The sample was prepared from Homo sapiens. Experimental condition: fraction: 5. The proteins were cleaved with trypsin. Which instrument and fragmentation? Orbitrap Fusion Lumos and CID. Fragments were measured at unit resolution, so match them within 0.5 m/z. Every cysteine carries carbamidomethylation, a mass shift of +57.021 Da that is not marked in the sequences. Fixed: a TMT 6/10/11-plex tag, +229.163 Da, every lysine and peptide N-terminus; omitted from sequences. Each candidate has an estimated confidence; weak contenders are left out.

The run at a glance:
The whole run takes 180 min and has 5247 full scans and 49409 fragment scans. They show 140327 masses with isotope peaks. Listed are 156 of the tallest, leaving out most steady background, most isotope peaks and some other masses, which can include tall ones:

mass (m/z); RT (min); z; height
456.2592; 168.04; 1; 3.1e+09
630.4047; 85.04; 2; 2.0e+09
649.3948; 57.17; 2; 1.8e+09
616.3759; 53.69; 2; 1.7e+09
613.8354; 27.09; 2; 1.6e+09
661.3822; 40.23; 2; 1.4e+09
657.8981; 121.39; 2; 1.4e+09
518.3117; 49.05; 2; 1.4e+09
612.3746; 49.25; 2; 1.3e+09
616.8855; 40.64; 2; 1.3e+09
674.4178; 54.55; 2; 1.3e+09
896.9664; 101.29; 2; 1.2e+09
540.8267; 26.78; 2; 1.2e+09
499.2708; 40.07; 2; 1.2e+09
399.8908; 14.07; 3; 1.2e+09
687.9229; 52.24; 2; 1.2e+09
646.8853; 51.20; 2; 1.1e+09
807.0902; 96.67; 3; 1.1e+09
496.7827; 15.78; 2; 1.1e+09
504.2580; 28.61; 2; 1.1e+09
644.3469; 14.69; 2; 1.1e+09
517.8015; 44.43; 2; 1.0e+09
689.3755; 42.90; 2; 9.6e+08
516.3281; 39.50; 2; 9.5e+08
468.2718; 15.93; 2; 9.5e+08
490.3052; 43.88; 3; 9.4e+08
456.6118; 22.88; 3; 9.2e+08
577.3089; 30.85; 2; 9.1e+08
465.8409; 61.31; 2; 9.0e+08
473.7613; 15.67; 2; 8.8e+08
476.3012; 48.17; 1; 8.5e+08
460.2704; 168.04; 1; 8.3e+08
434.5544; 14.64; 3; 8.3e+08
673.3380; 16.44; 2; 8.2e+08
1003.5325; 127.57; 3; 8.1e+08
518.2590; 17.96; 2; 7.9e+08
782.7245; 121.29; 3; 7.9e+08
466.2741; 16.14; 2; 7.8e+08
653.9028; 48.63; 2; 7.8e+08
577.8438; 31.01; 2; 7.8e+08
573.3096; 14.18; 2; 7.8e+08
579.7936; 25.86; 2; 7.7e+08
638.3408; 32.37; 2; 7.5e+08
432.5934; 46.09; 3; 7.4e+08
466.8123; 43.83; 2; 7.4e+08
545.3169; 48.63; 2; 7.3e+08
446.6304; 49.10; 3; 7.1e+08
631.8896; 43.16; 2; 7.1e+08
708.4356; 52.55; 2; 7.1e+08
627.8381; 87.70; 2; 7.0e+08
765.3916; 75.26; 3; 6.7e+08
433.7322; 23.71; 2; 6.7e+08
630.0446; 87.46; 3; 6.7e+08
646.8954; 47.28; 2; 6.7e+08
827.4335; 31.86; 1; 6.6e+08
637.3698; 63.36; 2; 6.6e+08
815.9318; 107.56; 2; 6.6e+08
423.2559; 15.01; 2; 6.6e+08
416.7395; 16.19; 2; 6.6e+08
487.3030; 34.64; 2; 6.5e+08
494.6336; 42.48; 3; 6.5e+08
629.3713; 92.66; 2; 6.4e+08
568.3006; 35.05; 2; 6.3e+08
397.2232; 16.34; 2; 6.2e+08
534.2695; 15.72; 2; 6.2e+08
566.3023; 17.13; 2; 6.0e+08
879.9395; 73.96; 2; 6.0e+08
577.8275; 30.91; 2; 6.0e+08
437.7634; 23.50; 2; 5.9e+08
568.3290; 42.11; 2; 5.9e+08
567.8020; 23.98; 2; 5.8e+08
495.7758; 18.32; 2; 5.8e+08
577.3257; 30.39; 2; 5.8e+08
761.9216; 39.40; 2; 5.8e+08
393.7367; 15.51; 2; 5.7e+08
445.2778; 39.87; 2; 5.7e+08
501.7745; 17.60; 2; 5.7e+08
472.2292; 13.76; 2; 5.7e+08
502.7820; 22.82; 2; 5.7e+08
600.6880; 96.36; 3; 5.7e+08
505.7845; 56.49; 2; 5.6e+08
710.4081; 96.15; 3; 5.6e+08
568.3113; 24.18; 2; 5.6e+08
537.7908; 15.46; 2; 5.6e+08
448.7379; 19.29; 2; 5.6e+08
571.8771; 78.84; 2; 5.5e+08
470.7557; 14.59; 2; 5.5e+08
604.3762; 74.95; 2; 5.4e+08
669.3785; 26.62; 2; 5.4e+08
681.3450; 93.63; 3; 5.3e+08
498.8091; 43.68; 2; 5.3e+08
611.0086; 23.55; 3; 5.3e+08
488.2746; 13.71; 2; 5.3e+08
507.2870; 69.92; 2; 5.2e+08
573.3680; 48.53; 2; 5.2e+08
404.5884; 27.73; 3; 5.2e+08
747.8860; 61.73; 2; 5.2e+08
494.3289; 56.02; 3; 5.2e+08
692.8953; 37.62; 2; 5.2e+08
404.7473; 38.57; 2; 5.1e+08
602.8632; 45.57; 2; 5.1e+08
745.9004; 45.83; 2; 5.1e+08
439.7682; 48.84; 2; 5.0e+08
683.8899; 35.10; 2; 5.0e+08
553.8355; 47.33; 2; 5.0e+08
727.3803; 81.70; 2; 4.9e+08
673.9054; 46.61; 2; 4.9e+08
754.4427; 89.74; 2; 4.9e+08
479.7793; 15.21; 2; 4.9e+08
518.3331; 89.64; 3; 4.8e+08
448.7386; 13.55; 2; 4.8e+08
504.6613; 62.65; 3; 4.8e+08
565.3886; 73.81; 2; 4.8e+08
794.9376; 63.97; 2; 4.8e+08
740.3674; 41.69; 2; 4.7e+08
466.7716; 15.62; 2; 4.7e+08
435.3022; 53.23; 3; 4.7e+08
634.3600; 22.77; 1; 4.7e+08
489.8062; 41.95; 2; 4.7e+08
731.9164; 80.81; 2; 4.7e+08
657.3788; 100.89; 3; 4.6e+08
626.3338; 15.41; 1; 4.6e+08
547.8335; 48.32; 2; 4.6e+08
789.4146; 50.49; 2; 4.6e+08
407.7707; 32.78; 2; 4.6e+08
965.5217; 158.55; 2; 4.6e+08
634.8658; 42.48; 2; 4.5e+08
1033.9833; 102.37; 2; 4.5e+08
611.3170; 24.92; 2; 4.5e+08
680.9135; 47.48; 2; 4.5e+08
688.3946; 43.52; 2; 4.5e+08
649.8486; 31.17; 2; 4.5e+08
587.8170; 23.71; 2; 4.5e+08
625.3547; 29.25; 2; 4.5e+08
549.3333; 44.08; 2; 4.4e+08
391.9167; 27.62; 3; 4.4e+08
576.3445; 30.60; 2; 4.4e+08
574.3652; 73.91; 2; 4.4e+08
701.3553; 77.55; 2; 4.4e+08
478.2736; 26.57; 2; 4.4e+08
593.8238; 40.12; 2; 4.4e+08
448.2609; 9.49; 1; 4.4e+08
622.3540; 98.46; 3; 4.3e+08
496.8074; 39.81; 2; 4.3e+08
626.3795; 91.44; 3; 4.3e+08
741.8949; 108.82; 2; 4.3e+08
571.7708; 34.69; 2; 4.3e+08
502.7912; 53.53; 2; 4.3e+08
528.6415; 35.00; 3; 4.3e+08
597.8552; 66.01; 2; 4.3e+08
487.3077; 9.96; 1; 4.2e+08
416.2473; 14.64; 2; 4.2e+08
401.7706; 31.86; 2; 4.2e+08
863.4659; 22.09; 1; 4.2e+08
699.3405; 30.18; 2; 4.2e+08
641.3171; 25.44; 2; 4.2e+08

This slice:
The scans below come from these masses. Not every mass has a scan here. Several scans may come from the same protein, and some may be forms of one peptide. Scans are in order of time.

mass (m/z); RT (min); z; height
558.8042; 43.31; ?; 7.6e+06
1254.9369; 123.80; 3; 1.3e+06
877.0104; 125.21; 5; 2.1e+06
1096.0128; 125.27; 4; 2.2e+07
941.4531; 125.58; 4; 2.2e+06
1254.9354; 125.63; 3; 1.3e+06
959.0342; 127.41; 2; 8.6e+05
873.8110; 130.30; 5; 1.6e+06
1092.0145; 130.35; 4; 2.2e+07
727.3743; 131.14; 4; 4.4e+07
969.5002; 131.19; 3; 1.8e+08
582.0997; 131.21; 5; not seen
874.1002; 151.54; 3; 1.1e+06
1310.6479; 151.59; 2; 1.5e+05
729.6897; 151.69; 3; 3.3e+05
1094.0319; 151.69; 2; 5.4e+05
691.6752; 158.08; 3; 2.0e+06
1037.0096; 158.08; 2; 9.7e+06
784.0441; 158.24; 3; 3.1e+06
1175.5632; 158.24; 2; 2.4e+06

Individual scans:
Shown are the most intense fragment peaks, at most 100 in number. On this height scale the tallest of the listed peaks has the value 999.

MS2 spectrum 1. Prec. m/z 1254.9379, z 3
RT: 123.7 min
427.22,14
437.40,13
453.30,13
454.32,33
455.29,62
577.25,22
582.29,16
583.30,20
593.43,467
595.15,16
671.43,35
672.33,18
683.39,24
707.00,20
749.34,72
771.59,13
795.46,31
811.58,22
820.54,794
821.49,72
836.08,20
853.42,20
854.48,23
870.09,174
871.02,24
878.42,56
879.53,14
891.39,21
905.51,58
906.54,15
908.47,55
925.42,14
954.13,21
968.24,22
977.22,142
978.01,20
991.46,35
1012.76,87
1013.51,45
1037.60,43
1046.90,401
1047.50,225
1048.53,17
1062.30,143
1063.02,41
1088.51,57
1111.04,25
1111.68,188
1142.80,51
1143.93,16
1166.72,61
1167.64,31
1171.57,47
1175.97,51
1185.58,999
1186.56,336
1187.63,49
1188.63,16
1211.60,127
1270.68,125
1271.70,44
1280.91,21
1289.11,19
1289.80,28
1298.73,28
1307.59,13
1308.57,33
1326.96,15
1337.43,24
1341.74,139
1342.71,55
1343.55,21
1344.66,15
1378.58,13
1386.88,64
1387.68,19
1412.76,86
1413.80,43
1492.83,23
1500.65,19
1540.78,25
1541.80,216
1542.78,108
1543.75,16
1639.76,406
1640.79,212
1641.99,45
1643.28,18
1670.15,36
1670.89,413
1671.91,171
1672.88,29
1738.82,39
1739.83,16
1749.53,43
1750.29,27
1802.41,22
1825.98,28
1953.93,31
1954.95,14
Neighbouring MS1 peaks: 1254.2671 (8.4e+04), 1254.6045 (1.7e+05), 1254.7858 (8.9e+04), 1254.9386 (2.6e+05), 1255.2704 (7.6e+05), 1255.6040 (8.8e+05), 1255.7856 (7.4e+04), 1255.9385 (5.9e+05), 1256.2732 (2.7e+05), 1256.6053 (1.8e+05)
Peak labels: 577.25 is y5, 593.43 is y11++, 683.39 is b5, 749.34 is y7, 820.54 is y15++, 870.09 is y16++, 878.42 is y8, 879.53 is y8 13C, 905.51 is y17++, 977.22 is b17++, 991.46 is y9, 1012.76 is b18++, 1046.90 is y20++, 1062.30 is b19++, 1088.51 is y10, 1111.04 is b20++, 1111.68 is y21++, 1171.57 is b9, 1175.97 is y22++, 1185.58 is y11, 1186.56 is y11 13C, 1211.60 is y23++, 1270.68 is b10, 1271.70 is b10 13C, 1289.80 is b23++, 1298.73 is y12, 1341.74 is b11, 1342.71 is b11 13C, 1386.88 is b25++, 1412.76 is b12, 1413.80 is b12 13C, 1540.78 is y29++, 1541.80 is b13, 1639.76 is y15, 1640.79 is y15 13C, 1670.89 is b14, 1671.91 is b14 13C, 1738.82 is y16, 1739.83 is y16 13C, 1953.93 is b17, 1954.95 is b17 13C
Candidate sequences:
1) LGLGIDEDEVAAEEPN(+0.98)AAVPDEIPPLEGDEDASR (good, 90%)

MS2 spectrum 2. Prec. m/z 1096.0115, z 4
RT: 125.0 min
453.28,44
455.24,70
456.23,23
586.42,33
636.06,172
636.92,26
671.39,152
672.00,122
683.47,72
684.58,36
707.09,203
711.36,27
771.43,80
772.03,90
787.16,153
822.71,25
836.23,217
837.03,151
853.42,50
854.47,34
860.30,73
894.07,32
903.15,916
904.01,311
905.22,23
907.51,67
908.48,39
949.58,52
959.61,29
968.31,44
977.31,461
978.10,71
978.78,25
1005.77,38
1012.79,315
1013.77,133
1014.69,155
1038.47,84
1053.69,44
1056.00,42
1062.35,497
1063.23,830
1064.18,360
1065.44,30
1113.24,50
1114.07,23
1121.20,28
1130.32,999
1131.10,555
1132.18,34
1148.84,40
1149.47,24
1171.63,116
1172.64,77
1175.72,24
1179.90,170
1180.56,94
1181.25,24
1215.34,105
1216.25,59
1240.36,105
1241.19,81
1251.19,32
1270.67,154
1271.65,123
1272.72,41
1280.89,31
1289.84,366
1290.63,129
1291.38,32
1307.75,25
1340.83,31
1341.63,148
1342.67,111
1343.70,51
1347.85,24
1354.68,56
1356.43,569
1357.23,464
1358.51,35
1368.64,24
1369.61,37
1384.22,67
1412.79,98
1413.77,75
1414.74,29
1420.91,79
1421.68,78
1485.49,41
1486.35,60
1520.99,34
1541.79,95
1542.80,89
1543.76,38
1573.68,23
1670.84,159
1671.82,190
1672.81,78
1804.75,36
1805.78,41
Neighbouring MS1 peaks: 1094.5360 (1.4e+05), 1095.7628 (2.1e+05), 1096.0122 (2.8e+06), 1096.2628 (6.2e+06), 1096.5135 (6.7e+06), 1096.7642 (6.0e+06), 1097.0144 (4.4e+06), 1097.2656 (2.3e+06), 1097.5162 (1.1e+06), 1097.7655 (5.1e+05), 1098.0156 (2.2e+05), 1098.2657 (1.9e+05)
Relative to scan 1, this peptide measures about 618.23 Da heavier. Shared peaks include that scan's b10, b11, b12, b13, b14, b17++, b18++ and b19++. Shifted by that mass, divided by the ion's charge: scan 1's y20++ to 1356.43 (y25++ here), y21++ to 1420.91 (y26++ here).
Peak labels: 636.06 is b10++, 671.39 is b11++, 683.47 is b5, 684.58 is b5 13C, 707.09 is b12++, 903.15 is y16++, 977.31 is b17++, 1012.79 is b18++, 1062.35 is b19++, 1130.32 is y20++, 1171.63 is b9, 1172.64 is b9 13C, 1179.90 is y21++, 1215.34 is y22++, 1270.67 is b10, 1271.65 is b10 13C, 1307.75 is y24++, 1341.63 is b11, 1342.67 is b11 13C, 1356.43 is y25++, 1368.64 is y12, 1412.79 is b12, 1413.77 is b12 13C, 1420.91 is y26++, 1541.79 is b13, 1542.80 is b13 13C, 1670.84 is b14, 1671.82 is b14 13C, 1804.75 is y16, 1805.78 is y16 13C
Candidate sequences:
1) LGLGIDEDEVAAEEPNAAVPDEIPPLEGDEDASRM(+15.99)EEVD (good, 90%)

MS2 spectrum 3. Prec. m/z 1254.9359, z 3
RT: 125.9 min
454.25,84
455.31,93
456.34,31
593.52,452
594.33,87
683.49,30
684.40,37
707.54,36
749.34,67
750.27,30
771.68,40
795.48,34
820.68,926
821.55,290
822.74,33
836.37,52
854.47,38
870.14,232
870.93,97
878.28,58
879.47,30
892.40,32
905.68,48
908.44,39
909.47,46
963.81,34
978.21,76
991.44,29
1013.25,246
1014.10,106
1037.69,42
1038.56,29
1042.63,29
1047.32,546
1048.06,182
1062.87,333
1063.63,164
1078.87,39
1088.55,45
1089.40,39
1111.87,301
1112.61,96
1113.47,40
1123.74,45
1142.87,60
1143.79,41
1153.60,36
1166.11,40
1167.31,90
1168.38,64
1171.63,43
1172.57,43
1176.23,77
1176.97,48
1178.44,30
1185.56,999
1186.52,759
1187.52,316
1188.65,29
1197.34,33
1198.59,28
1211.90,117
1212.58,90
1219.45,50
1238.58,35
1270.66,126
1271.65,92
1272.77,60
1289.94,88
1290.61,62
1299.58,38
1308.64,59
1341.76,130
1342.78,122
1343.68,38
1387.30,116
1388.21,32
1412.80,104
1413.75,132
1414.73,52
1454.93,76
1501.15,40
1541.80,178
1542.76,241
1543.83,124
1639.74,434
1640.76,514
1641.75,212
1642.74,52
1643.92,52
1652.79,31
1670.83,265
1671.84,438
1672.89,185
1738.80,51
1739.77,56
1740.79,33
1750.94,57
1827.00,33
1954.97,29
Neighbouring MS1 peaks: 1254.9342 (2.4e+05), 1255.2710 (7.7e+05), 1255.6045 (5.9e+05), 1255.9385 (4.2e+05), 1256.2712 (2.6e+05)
The same precursor as scan 1, but 2 min later. The peaks in common include that scan's y15++, y16, y16++, y17++, y20++, y21++, y22++ and y23++.
Peak labels: 593.52 is y11++, 683.49 is b5, 749.34 is y7, 750.27 is y7 13C, 820.68 is y15++, 870.14 is y16++, 878.28 is y8, 879.47 is y8 13C, 905.68 is y17++, 909.47 is b7-H2O, 991.44 is y9, 1013.25 is b18++, 1042.63 is b8, 1047.32 is y20++, 1062.87 is b19++, 1088.55 is y10, 1089.40 is y10 13C, 1111.87 is y21++, 1153.60 is b9-H2O, 1171.63 is b9, 1176.23 is y22++, 1185.56 is y11, 1186.52 is y11 13C, 1211.90 is y23++, 1270.66 is b10, 1271.65 is b10 13C, 1289.94 is b23++, 1341.76 is b11, 1342.78 is b11 13C, 1412.80 is b12, 1541.80 is b13, 1542.76 is y14, 1543.83 is y14 13C, 1639.74 is y15, 1640.76 is y15 13C, 1652.79 is b14-H2O, 1670.83 is b14, 1738.80 is y16, 1739.77 is y16 13C
Candidate sequences:
1) LGLGIDEDEVAAEEPN(+0.98)AAVPDEIPPLEGDEDASR (good, 90%)

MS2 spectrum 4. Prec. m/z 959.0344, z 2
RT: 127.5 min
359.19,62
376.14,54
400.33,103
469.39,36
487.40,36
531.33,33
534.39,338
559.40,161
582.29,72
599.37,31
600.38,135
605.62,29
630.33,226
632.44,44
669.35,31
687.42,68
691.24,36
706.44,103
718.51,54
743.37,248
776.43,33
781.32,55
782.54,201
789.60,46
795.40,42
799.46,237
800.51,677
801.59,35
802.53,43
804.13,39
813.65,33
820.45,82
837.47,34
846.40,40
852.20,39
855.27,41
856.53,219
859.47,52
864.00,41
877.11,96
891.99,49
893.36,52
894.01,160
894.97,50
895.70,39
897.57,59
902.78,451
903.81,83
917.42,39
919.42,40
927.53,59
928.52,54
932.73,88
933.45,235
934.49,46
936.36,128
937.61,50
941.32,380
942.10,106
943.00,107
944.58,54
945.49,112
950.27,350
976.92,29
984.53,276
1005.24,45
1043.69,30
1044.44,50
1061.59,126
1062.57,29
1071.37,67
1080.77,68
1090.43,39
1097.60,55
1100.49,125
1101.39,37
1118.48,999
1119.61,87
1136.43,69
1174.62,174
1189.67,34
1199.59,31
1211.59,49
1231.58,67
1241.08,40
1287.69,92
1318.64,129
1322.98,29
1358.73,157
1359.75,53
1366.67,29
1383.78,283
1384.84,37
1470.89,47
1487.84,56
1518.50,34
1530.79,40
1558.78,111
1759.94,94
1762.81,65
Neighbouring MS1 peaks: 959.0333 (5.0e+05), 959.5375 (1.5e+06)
Peak labels: 359.19 is b1, 534.39 is y4, 559.40 is b3, 630.33 is b4, 706.44 is y6, 743.37 is b5, 820.45 is y7, 856.53 is b6, 933.45 is y8, 934.49 is y8 13C, 950.27 is precursor-H2O++, 984.53 is b7, 1044.44 is y9-NH3, 1061.59 is y9, 1062.57 is y9 13C, 1097.60 is b8, 1174.62 is y10, 1211.59 is b9, 1287.69 is y11, 1358.73 is y12, 1359.75 is y12 13C, 1366.67 is b11-NH3, 1383.78 is b11, 1384.84 is b11 13C, 1487.84 is y13, 1530.79 is b12, 1558.78 is y14
Candidate sequences:
1) EAEALLQLNGDFLVR (firm, 99%)

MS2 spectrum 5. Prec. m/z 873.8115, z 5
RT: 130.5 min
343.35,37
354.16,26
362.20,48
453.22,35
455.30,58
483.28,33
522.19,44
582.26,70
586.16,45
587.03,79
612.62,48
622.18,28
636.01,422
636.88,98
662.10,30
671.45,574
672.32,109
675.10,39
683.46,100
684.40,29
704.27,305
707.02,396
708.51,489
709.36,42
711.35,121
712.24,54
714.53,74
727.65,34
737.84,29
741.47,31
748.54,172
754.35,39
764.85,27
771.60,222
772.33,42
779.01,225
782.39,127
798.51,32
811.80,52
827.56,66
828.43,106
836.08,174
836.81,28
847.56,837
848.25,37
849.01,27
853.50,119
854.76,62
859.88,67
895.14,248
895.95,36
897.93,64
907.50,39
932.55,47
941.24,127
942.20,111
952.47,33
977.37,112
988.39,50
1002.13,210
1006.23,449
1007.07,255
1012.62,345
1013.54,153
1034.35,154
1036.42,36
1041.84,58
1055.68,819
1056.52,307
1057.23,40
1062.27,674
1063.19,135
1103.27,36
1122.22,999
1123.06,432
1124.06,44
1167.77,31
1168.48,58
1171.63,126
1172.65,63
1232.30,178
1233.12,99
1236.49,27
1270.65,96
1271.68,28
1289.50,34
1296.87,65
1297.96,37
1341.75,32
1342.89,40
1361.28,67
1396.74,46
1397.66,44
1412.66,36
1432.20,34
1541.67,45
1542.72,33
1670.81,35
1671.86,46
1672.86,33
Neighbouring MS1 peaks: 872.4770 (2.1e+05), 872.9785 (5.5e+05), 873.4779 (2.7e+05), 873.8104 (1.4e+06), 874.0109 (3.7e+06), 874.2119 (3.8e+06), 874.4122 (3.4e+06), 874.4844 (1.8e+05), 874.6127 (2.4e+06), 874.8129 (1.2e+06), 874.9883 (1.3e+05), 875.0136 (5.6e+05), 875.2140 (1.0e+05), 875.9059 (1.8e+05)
Relative to scan 2, the neutral mass is about 16.00 Da lighter. Shared peaks include scan 2's b10++, b11, b11++, b12++, b13, b14, b18++ and b19++. Shifted by that mass, divided by the ion's charge: scan 2's y16++ to 895.14, y20++ to 1122.22.
Peak labels: 343.35 is b1, 362.20 is y3, 622.18 is y5, 636.01 is b10++, 671.45 is b11++, 683.46 is b5, 684.40 is b5 13C, 707.02 is b12++, 771.60 is b13++, 798.51 is b6, 836.08 is b14++, 895.14 is y16++, 1012.62 is b18++, 1034.35 is y9-NH3, 1062.27 is b19++, 1122.22 is y20++, 1171.63 is b9 or y21++, 1270.65 is b10, 1271.68 is b10 13C, 1341.75 is b11, 1541.67 is b13, 1542.72 is b13 13C, 1670.81 is b14
Candidate sequences:
1) LGLGIDEDEVAAEEPNAAVPDEIPPLEGDEDASRMEEVD (good, 90%)

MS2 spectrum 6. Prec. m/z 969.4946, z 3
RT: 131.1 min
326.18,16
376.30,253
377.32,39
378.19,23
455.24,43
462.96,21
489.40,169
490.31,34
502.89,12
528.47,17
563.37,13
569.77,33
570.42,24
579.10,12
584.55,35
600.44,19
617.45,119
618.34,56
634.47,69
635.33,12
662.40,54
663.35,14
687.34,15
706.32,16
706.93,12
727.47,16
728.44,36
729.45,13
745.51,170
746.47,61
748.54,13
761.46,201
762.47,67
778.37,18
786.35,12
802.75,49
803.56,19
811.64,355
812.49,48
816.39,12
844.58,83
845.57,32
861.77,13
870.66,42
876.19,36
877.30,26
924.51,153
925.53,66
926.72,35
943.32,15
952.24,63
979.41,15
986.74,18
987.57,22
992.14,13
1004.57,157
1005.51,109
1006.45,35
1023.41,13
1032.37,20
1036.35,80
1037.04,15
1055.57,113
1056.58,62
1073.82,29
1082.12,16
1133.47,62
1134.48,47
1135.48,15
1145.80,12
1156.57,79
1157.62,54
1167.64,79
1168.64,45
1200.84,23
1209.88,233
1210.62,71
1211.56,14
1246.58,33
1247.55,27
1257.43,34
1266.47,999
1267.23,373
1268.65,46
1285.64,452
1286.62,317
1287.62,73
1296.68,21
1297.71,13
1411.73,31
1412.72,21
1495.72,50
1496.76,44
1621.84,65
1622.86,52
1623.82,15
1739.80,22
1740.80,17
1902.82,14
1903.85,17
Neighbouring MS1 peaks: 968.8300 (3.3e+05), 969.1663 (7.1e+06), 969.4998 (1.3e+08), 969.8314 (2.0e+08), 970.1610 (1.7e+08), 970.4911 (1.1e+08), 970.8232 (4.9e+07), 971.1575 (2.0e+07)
Peak labels: 376.30 is y1, 377.32 is y1 13C, 489.40 is y2, 490.31 is y2 13C, 617.45 is y3, 618.34 is y3 13C, 662.40 is b4, 663.35 is b4 13C, 728.44 is y4-NH3, 729.45 is y4-NH3 13C, 745.51 is y4, 746.47 is y4 13C, 761.46 is b5, 762.47 is b5 13C, 811.64 is y11++, 844.58 is y5, 845.57 is y5 13C, 870.66 is b13++, 876.19 is y12++, 924.51 is b6, 925.53 is b6 13C, 987.57 is y6-NH3, 1004.57 is y6, 1005.51 is y6 13C, 1055.57 is b7, 1056.58 is b7 13C, 1073.82 is y15++, 1156.57 is b8, 1157.62 is b8 13C, 1167.64 is y7, 1168.64 is y7 13C, 1209.88 is b18++, 1266.47 is b19++, 1285.64 is b9, 1286.62 is b9 13C, 1296.68 is y8, 1297.71 is y8 13C, 1411.73 is y9, 1412.72 is y9 13C, 1495.72 is b11, 1496.76 is b11 13C, 1621.84 is y11, 1622.86 is y11 13C, 1739.80 is b13, 1740.80 is b13 13C
Candidate sequences:
1) GFEVVYMTEPIDEYCVQQLK (firm, 99%)

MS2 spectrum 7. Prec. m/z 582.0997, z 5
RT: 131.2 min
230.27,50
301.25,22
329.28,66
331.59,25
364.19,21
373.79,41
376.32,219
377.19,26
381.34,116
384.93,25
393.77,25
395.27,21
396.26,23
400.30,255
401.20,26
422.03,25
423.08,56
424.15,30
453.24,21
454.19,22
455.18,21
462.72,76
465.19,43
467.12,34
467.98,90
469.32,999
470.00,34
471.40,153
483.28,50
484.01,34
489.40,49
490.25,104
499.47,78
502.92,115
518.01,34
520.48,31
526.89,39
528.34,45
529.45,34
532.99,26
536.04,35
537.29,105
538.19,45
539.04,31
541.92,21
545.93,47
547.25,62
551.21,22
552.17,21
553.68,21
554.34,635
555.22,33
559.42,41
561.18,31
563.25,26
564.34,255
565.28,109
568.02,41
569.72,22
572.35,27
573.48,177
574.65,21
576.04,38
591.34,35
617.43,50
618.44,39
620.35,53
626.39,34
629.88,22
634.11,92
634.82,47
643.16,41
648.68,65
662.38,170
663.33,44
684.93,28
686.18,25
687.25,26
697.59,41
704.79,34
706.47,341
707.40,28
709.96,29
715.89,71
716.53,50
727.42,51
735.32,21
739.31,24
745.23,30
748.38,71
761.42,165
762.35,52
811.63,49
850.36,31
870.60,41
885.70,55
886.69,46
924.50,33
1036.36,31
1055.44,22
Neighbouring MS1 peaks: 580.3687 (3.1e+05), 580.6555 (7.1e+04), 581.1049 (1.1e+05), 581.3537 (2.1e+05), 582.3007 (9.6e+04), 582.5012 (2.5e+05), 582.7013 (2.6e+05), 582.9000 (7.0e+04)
The same neutral mass as scan 6, in a different charge state and at about the same time. Shared peaks include that scan's b4, b5, b6, y1, y2 and y3.
Peak labels: 376.32 is y1, 377.19 is y1 13C, 381.34 is b5++, 471.40 is y2-H2O, 489.40 is y2, 502.92 is y6++, 563.25 is b3, 617.43 is y3, 662.38 is b4, 663.33 is b4 13C, 706.47 is y9++, 761.42 is b5, 762.35 is b5 13C, 924.50 is b6
Candidate sequences:
1) GFEVVYMTEPIDEYCVQQLK (firm, 99%)

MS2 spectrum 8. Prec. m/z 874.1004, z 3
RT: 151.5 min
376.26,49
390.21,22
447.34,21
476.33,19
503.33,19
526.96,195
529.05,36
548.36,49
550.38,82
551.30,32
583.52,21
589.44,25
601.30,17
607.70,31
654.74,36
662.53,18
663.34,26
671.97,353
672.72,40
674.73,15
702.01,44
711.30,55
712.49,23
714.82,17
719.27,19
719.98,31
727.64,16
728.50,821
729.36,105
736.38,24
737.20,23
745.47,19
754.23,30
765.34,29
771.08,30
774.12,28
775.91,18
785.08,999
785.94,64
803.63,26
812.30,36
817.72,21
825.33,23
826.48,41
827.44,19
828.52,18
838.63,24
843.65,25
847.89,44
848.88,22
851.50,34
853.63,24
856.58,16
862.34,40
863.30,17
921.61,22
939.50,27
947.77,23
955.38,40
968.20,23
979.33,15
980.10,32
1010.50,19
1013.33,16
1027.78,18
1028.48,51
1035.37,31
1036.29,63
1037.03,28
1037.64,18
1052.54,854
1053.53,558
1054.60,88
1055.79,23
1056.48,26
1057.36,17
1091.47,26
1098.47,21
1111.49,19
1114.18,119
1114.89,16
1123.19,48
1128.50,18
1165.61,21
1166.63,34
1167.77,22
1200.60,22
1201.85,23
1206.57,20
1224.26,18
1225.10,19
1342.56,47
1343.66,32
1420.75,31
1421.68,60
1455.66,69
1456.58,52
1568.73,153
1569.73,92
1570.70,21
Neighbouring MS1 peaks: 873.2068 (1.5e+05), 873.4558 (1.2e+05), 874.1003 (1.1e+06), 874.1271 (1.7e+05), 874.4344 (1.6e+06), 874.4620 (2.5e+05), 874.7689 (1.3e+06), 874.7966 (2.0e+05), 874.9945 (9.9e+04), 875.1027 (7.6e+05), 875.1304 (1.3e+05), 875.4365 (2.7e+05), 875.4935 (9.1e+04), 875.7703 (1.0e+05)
Peak labels: 476.33 is b2, 526.96 is y8++, 550.38 is y4, 551.30 is y4 13C, 583.52 is y9++, 589.44 is b3, 663.34 is y5, 671.97 is b9++, 728.50 is b10++, 736.38 is b4, 785.08 is b11++, 826.48 is y6, 827.44 is y6 13C, 851.50 is b5, 1052.54 is y8, 1053.53 is y8 13C, 1098.47 is b7, 1165.61 is y9, 1342.56 is b9, 1343.66 is b9 13C, 1455.66 is b10, 1456.58 is b10 13C, 1568.73 is b11, 1569.73 is b11 13C
Candidate sequences:
1) VFIM(+15.99)DSCDELIPEYLN(+0.98)FIR (good, 90%)

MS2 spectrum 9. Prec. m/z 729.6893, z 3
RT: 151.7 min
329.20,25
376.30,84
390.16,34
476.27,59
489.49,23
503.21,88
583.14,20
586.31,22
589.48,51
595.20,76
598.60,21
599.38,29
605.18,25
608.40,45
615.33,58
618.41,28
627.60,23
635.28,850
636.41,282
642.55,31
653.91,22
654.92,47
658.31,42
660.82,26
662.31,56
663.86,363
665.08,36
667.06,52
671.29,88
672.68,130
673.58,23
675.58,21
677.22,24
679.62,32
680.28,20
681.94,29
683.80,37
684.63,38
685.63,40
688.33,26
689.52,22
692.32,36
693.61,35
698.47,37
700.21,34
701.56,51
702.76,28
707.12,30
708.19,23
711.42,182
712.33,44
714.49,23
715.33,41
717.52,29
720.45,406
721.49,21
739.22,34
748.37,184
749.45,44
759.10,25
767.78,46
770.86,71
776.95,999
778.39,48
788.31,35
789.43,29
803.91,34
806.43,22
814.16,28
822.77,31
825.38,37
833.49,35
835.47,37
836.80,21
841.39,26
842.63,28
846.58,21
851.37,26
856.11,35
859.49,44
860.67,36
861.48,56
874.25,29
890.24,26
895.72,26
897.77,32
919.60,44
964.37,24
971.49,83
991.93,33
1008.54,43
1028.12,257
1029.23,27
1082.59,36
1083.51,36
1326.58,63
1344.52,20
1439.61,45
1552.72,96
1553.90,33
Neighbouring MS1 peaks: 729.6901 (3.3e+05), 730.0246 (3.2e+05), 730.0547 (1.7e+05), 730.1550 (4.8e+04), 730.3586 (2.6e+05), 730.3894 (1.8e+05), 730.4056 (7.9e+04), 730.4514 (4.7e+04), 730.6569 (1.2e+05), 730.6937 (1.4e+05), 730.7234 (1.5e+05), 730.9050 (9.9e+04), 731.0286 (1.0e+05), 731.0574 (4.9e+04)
Peak labels: 329.20 is b1, 476.27 is b2, 589.48 is b3, 635.28 is y5, 636.41 is y5 13C, 663.86 is b9++, 711.42 is b10-H2O++, 720.45 is b4 or b10++, 748.37 is y6, 749.45 is y6 13C, 776.95 is b11++, 835.47 is b5, 861.48 is y7, 971.49 is b14++, 1028.12 is b15++, 1082.59 is b7, 1326.58 is b9, 1439.61 is b10, 1552.72 is b11, 1553.90 is b11 13C
Candidate sequences:
1) VFIMDSCDELIPEYLN (firm, 99%)

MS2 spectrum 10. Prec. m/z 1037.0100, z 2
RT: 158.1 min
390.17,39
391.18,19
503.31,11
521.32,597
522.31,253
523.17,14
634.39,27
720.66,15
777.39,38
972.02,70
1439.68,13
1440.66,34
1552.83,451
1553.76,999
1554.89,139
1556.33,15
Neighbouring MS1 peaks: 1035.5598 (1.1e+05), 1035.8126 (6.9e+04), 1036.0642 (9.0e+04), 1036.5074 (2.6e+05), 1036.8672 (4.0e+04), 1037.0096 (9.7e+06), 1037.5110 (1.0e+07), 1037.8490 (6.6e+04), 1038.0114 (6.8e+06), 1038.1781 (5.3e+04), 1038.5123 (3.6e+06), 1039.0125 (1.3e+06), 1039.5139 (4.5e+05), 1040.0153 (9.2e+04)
Compared with scan 9, this peptide measures about 114.04 Da lighter. The peaks in common include scan 9's b10 and b11. Moved by the same mass: that scan's y5 to 521.32 (y4 here), y6 to 634.39 (y5 here).
Peak labels: 503.31 is y4-H2O, 521.32 is y4, 522.31 is y4 13C, 634.39 is y5, 1439.68 is b10, 1552.83 is b11
Candidate sequences:
1) VFIMDSCDELIPEYL (tentative, 60%)

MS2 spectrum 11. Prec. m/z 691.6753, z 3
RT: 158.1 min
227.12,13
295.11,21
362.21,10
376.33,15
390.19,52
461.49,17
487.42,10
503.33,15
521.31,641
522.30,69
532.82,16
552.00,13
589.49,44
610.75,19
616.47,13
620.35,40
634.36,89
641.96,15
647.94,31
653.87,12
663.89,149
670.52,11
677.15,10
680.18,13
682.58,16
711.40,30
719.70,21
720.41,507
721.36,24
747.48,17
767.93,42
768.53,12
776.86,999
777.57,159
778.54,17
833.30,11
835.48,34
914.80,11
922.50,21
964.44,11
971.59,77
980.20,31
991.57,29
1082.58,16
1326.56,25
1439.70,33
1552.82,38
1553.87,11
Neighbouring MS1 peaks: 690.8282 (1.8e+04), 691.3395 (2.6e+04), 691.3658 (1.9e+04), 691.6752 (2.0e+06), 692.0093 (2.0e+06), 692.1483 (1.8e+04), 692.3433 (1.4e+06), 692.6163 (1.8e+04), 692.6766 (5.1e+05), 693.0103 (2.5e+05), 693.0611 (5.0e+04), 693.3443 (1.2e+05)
Relative to scan 9, the neutral mass is about 114.04 Da lighter. Shared peaks include scan 9's b5, b7, b9, b9++, b10, b11, b11++ and b14++. Moved by the same mass: scan 9's y5 to 521.31 (y4 here), y6 to 634.36 (y5 here), y7 to 747.48 (y6 here).
Peak labels: 295.11 is y2, 521.31 is y4, 522.30 is y4 13C, 589.49 is b3, 634.36 is y5, 663.89 is b9++, 711.40 is b10-H2O++, 720.41 is b4 or b10++, 747.48 is y6, 767.93 is b11-H2O++, 776.86 is b11++, 835.48 is b5, 922.50 is b6, 971.59 is b14++, 991.57 is y8, 1082.58 is b7, 1326.56 is b9, 1439.70 is b10, 1552.82 is b11, 1553.87 is b11 13C
Candidate sequences:
1) VFIMDSCDELIPEYL (firm, 99%)

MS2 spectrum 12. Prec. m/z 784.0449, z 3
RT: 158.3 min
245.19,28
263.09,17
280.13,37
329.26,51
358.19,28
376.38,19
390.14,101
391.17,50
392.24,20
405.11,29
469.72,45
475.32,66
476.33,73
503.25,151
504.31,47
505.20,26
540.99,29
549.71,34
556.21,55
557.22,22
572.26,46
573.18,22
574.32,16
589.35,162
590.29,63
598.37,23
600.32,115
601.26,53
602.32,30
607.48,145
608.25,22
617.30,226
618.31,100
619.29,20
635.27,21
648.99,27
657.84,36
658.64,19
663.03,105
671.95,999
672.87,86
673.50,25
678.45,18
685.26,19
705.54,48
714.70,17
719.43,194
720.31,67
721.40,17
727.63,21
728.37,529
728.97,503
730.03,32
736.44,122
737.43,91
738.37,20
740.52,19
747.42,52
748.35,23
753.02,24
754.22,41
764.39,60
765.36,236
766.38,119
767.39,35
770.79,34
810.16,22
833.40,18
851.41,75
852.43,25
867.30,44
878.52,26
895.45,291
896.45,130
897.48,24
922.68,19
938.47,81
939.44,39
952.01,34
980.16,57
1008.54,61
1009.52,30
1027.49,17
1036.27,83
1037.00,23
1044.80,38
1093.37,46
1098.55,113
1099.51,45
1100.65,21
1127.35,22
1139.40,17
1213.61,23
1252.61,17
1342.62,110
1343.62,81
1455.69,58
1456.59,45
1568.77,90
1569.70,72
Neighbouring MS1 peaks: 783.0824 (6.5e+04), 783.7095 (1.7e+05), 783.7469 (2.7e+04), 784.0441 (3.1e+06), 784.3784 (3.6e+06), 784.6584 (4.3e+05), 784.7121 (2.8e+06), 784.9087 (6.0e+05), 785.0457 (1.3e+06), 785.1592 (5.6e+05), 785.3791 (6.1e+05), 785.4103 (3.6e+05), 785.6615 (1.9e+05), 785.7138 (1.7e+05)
Against scan 9, the neutral mass is about 163.07 Da heavier. The peaks in common include scan 9's b1, b2 and b3.
Peak labels: 280.13 is y2, 329.26 is b1, 476.33 is b2, 556.21 is y4, 557.22 is y4 13C, 589.35 is b3, 590.29 is b3 13C, 607.48 is b8++, 663.03 is b9-H2O++, 671.95 is b9++, 719.43 is b10-H2O++ or b4-NH3, 728.37 is b10++, 736.44 is b4, 764.39 is y6-H2O, 765.36 is y6-NH3, 766.38 is y6-NH3 13C, 851.41 is b5, 852.43 is b5 13C, 895.45 is y7, 896.45 is y7 13C, 938.47 is b6, 939.44 is b6 13C, 1008.54 is y8, 1009.52 is y8 13C, 1036.27 is b15++, 1098.55 is b7, 1099.51 is b7 13C, 1213.61 is b8, 1252.61 is y10, 1342.62 is b9, 1343.62 is b9 13C, 1455.69 is b10, 1456.59 is b10 13C, 1568.77 is b11, 1569.70 is b11 13C
Candidate sequences:
1) VFIM(+15.99)DSCDELIPEYLNF (firm, 99%)

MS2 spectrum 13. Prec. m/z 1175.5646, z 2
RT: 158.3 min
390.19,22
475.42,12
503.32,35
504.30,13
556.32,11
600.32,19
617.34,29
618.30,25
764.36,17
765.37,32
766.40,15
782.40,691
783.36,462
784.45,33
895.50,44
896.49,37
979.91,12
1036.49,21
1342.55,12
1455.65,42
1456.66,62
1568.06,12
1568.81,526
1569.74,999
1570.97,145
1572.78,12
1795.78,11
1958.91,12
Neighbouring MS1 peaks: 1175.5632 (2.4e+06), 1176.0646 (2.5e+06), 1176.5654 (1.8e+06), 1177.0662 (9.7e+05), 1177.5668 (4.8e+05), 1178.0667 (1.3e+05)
The same neutral mass as scan 12, at another charge and at about the same time. The peaks in common include that scan's b9, b10, b11, y4 and y7.
Peak labels: 556.32 is y4, 764.36 is y6-H2O, 765.37 is y6-NH3, 766.40 is y6-NH3 13C, 782.40 is y6, 895.50 is y7, 1342.55 is b9, 1455.65 is b10, 1568.81 is b11
Candidate sequences:
1) VFIM(+15.99)DSCDELIPEYLNF (good, 90%)

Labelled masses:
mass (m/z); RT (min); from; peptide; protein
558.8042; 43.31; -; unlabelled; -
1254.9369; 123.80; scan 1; LGLGIDEDEVAAEEPN(+0.98)AAVPDEIPPLEGDEDASR; HSP90AB1
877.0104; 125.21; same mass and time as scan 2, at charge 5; LGLGIDEDEVAAEEPNAAVPDEIPPLEGDEDASRM(+15.99)EEVD; HSP90AB1
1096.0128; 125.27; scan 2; LGLGIDEDEVAAEEPNAAVPDEIPPLEGDEDASRM(+15.99)EEVD; HSP90AB1
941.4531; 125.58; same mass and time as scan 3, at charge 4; LGLGIDEDEVAAEEPN(+0.98)AAVPDEIPPLEGDEDASR; HSP90AB1
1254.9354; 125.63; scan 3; LGLGIDEDEVAAEEPN(+0.98)AAVPDEIPPLEGDEDASR; HSP90AB1
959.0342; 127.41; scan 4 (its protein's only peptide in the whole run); EAEALLQLNGDFLVR; SHC1 (rests on one peptide)
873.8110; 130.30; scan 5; LGLGIDEDEVAAEEPNAAVPDEIPPLEGDEDASRMEEVD; HSP90AB1
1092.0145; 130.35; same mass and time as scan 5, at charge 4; LGLGIDEDEVAAEEPNAAVPDEIPPLEGDEDASRMEEVD; HSP90AB1
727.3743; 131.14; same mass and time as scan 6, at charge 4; GFEVVYMTEPIDEYCVQQLK; HSP90AB1 (or a close relative)
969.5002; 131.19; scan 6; GFEVVYMTEPIDEYCVQQLK; HSP90AB1 (or a close relative)
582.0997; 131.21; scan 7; GFEVVYMTEPIDEYCVQQLK; HSP90AB1 (or a close relative)
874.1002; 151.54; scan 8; VFIM(+15.99)DSCDELIPEYLN(+0.98)FIR; HSP90AB1
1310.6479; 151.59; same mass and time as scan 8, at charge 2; VFIM(+15.99)DSCDELIPEYLN(+0.98)FIR; HSP90AB1
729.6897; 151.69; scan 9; VFIMDSCDELIPEYLN; HSP90AB1 (or a close relative)
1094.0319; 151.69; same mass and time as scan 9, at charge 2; VFIMDSCDELIPEYLN; HSP90AB1 (or a close relative)
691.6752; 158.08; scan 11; VFIMDSCDELIPEYL; HSP90AB1 (or a close relative)
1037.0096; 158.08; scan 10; VFIMDSCDELIPEYL (uncertain); HSP90AB1 (or a close relative), if the peptide is right
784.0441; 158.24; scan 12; VFIM(+15.99)DSCDELIPEYLNF; HSP90AB1 (or a close relative)
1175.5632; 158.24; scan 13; VFIM(+15.99)DSCDELIPEYLNF; HSP90AB1 (or a close relative)

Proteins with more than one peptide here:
- Scans 1, 2, 3, 5, 6, 7, 8, 9, 11, 12 and 13: 7 peptides of Heat shock protein HSP 90-beta (HSP90AB1, P08238). These scans cover residues 360-378, 507-526 and 686-724 of its 724 residues. 4 of the peptides could also come from a close relative. Scan 10 may belong here too.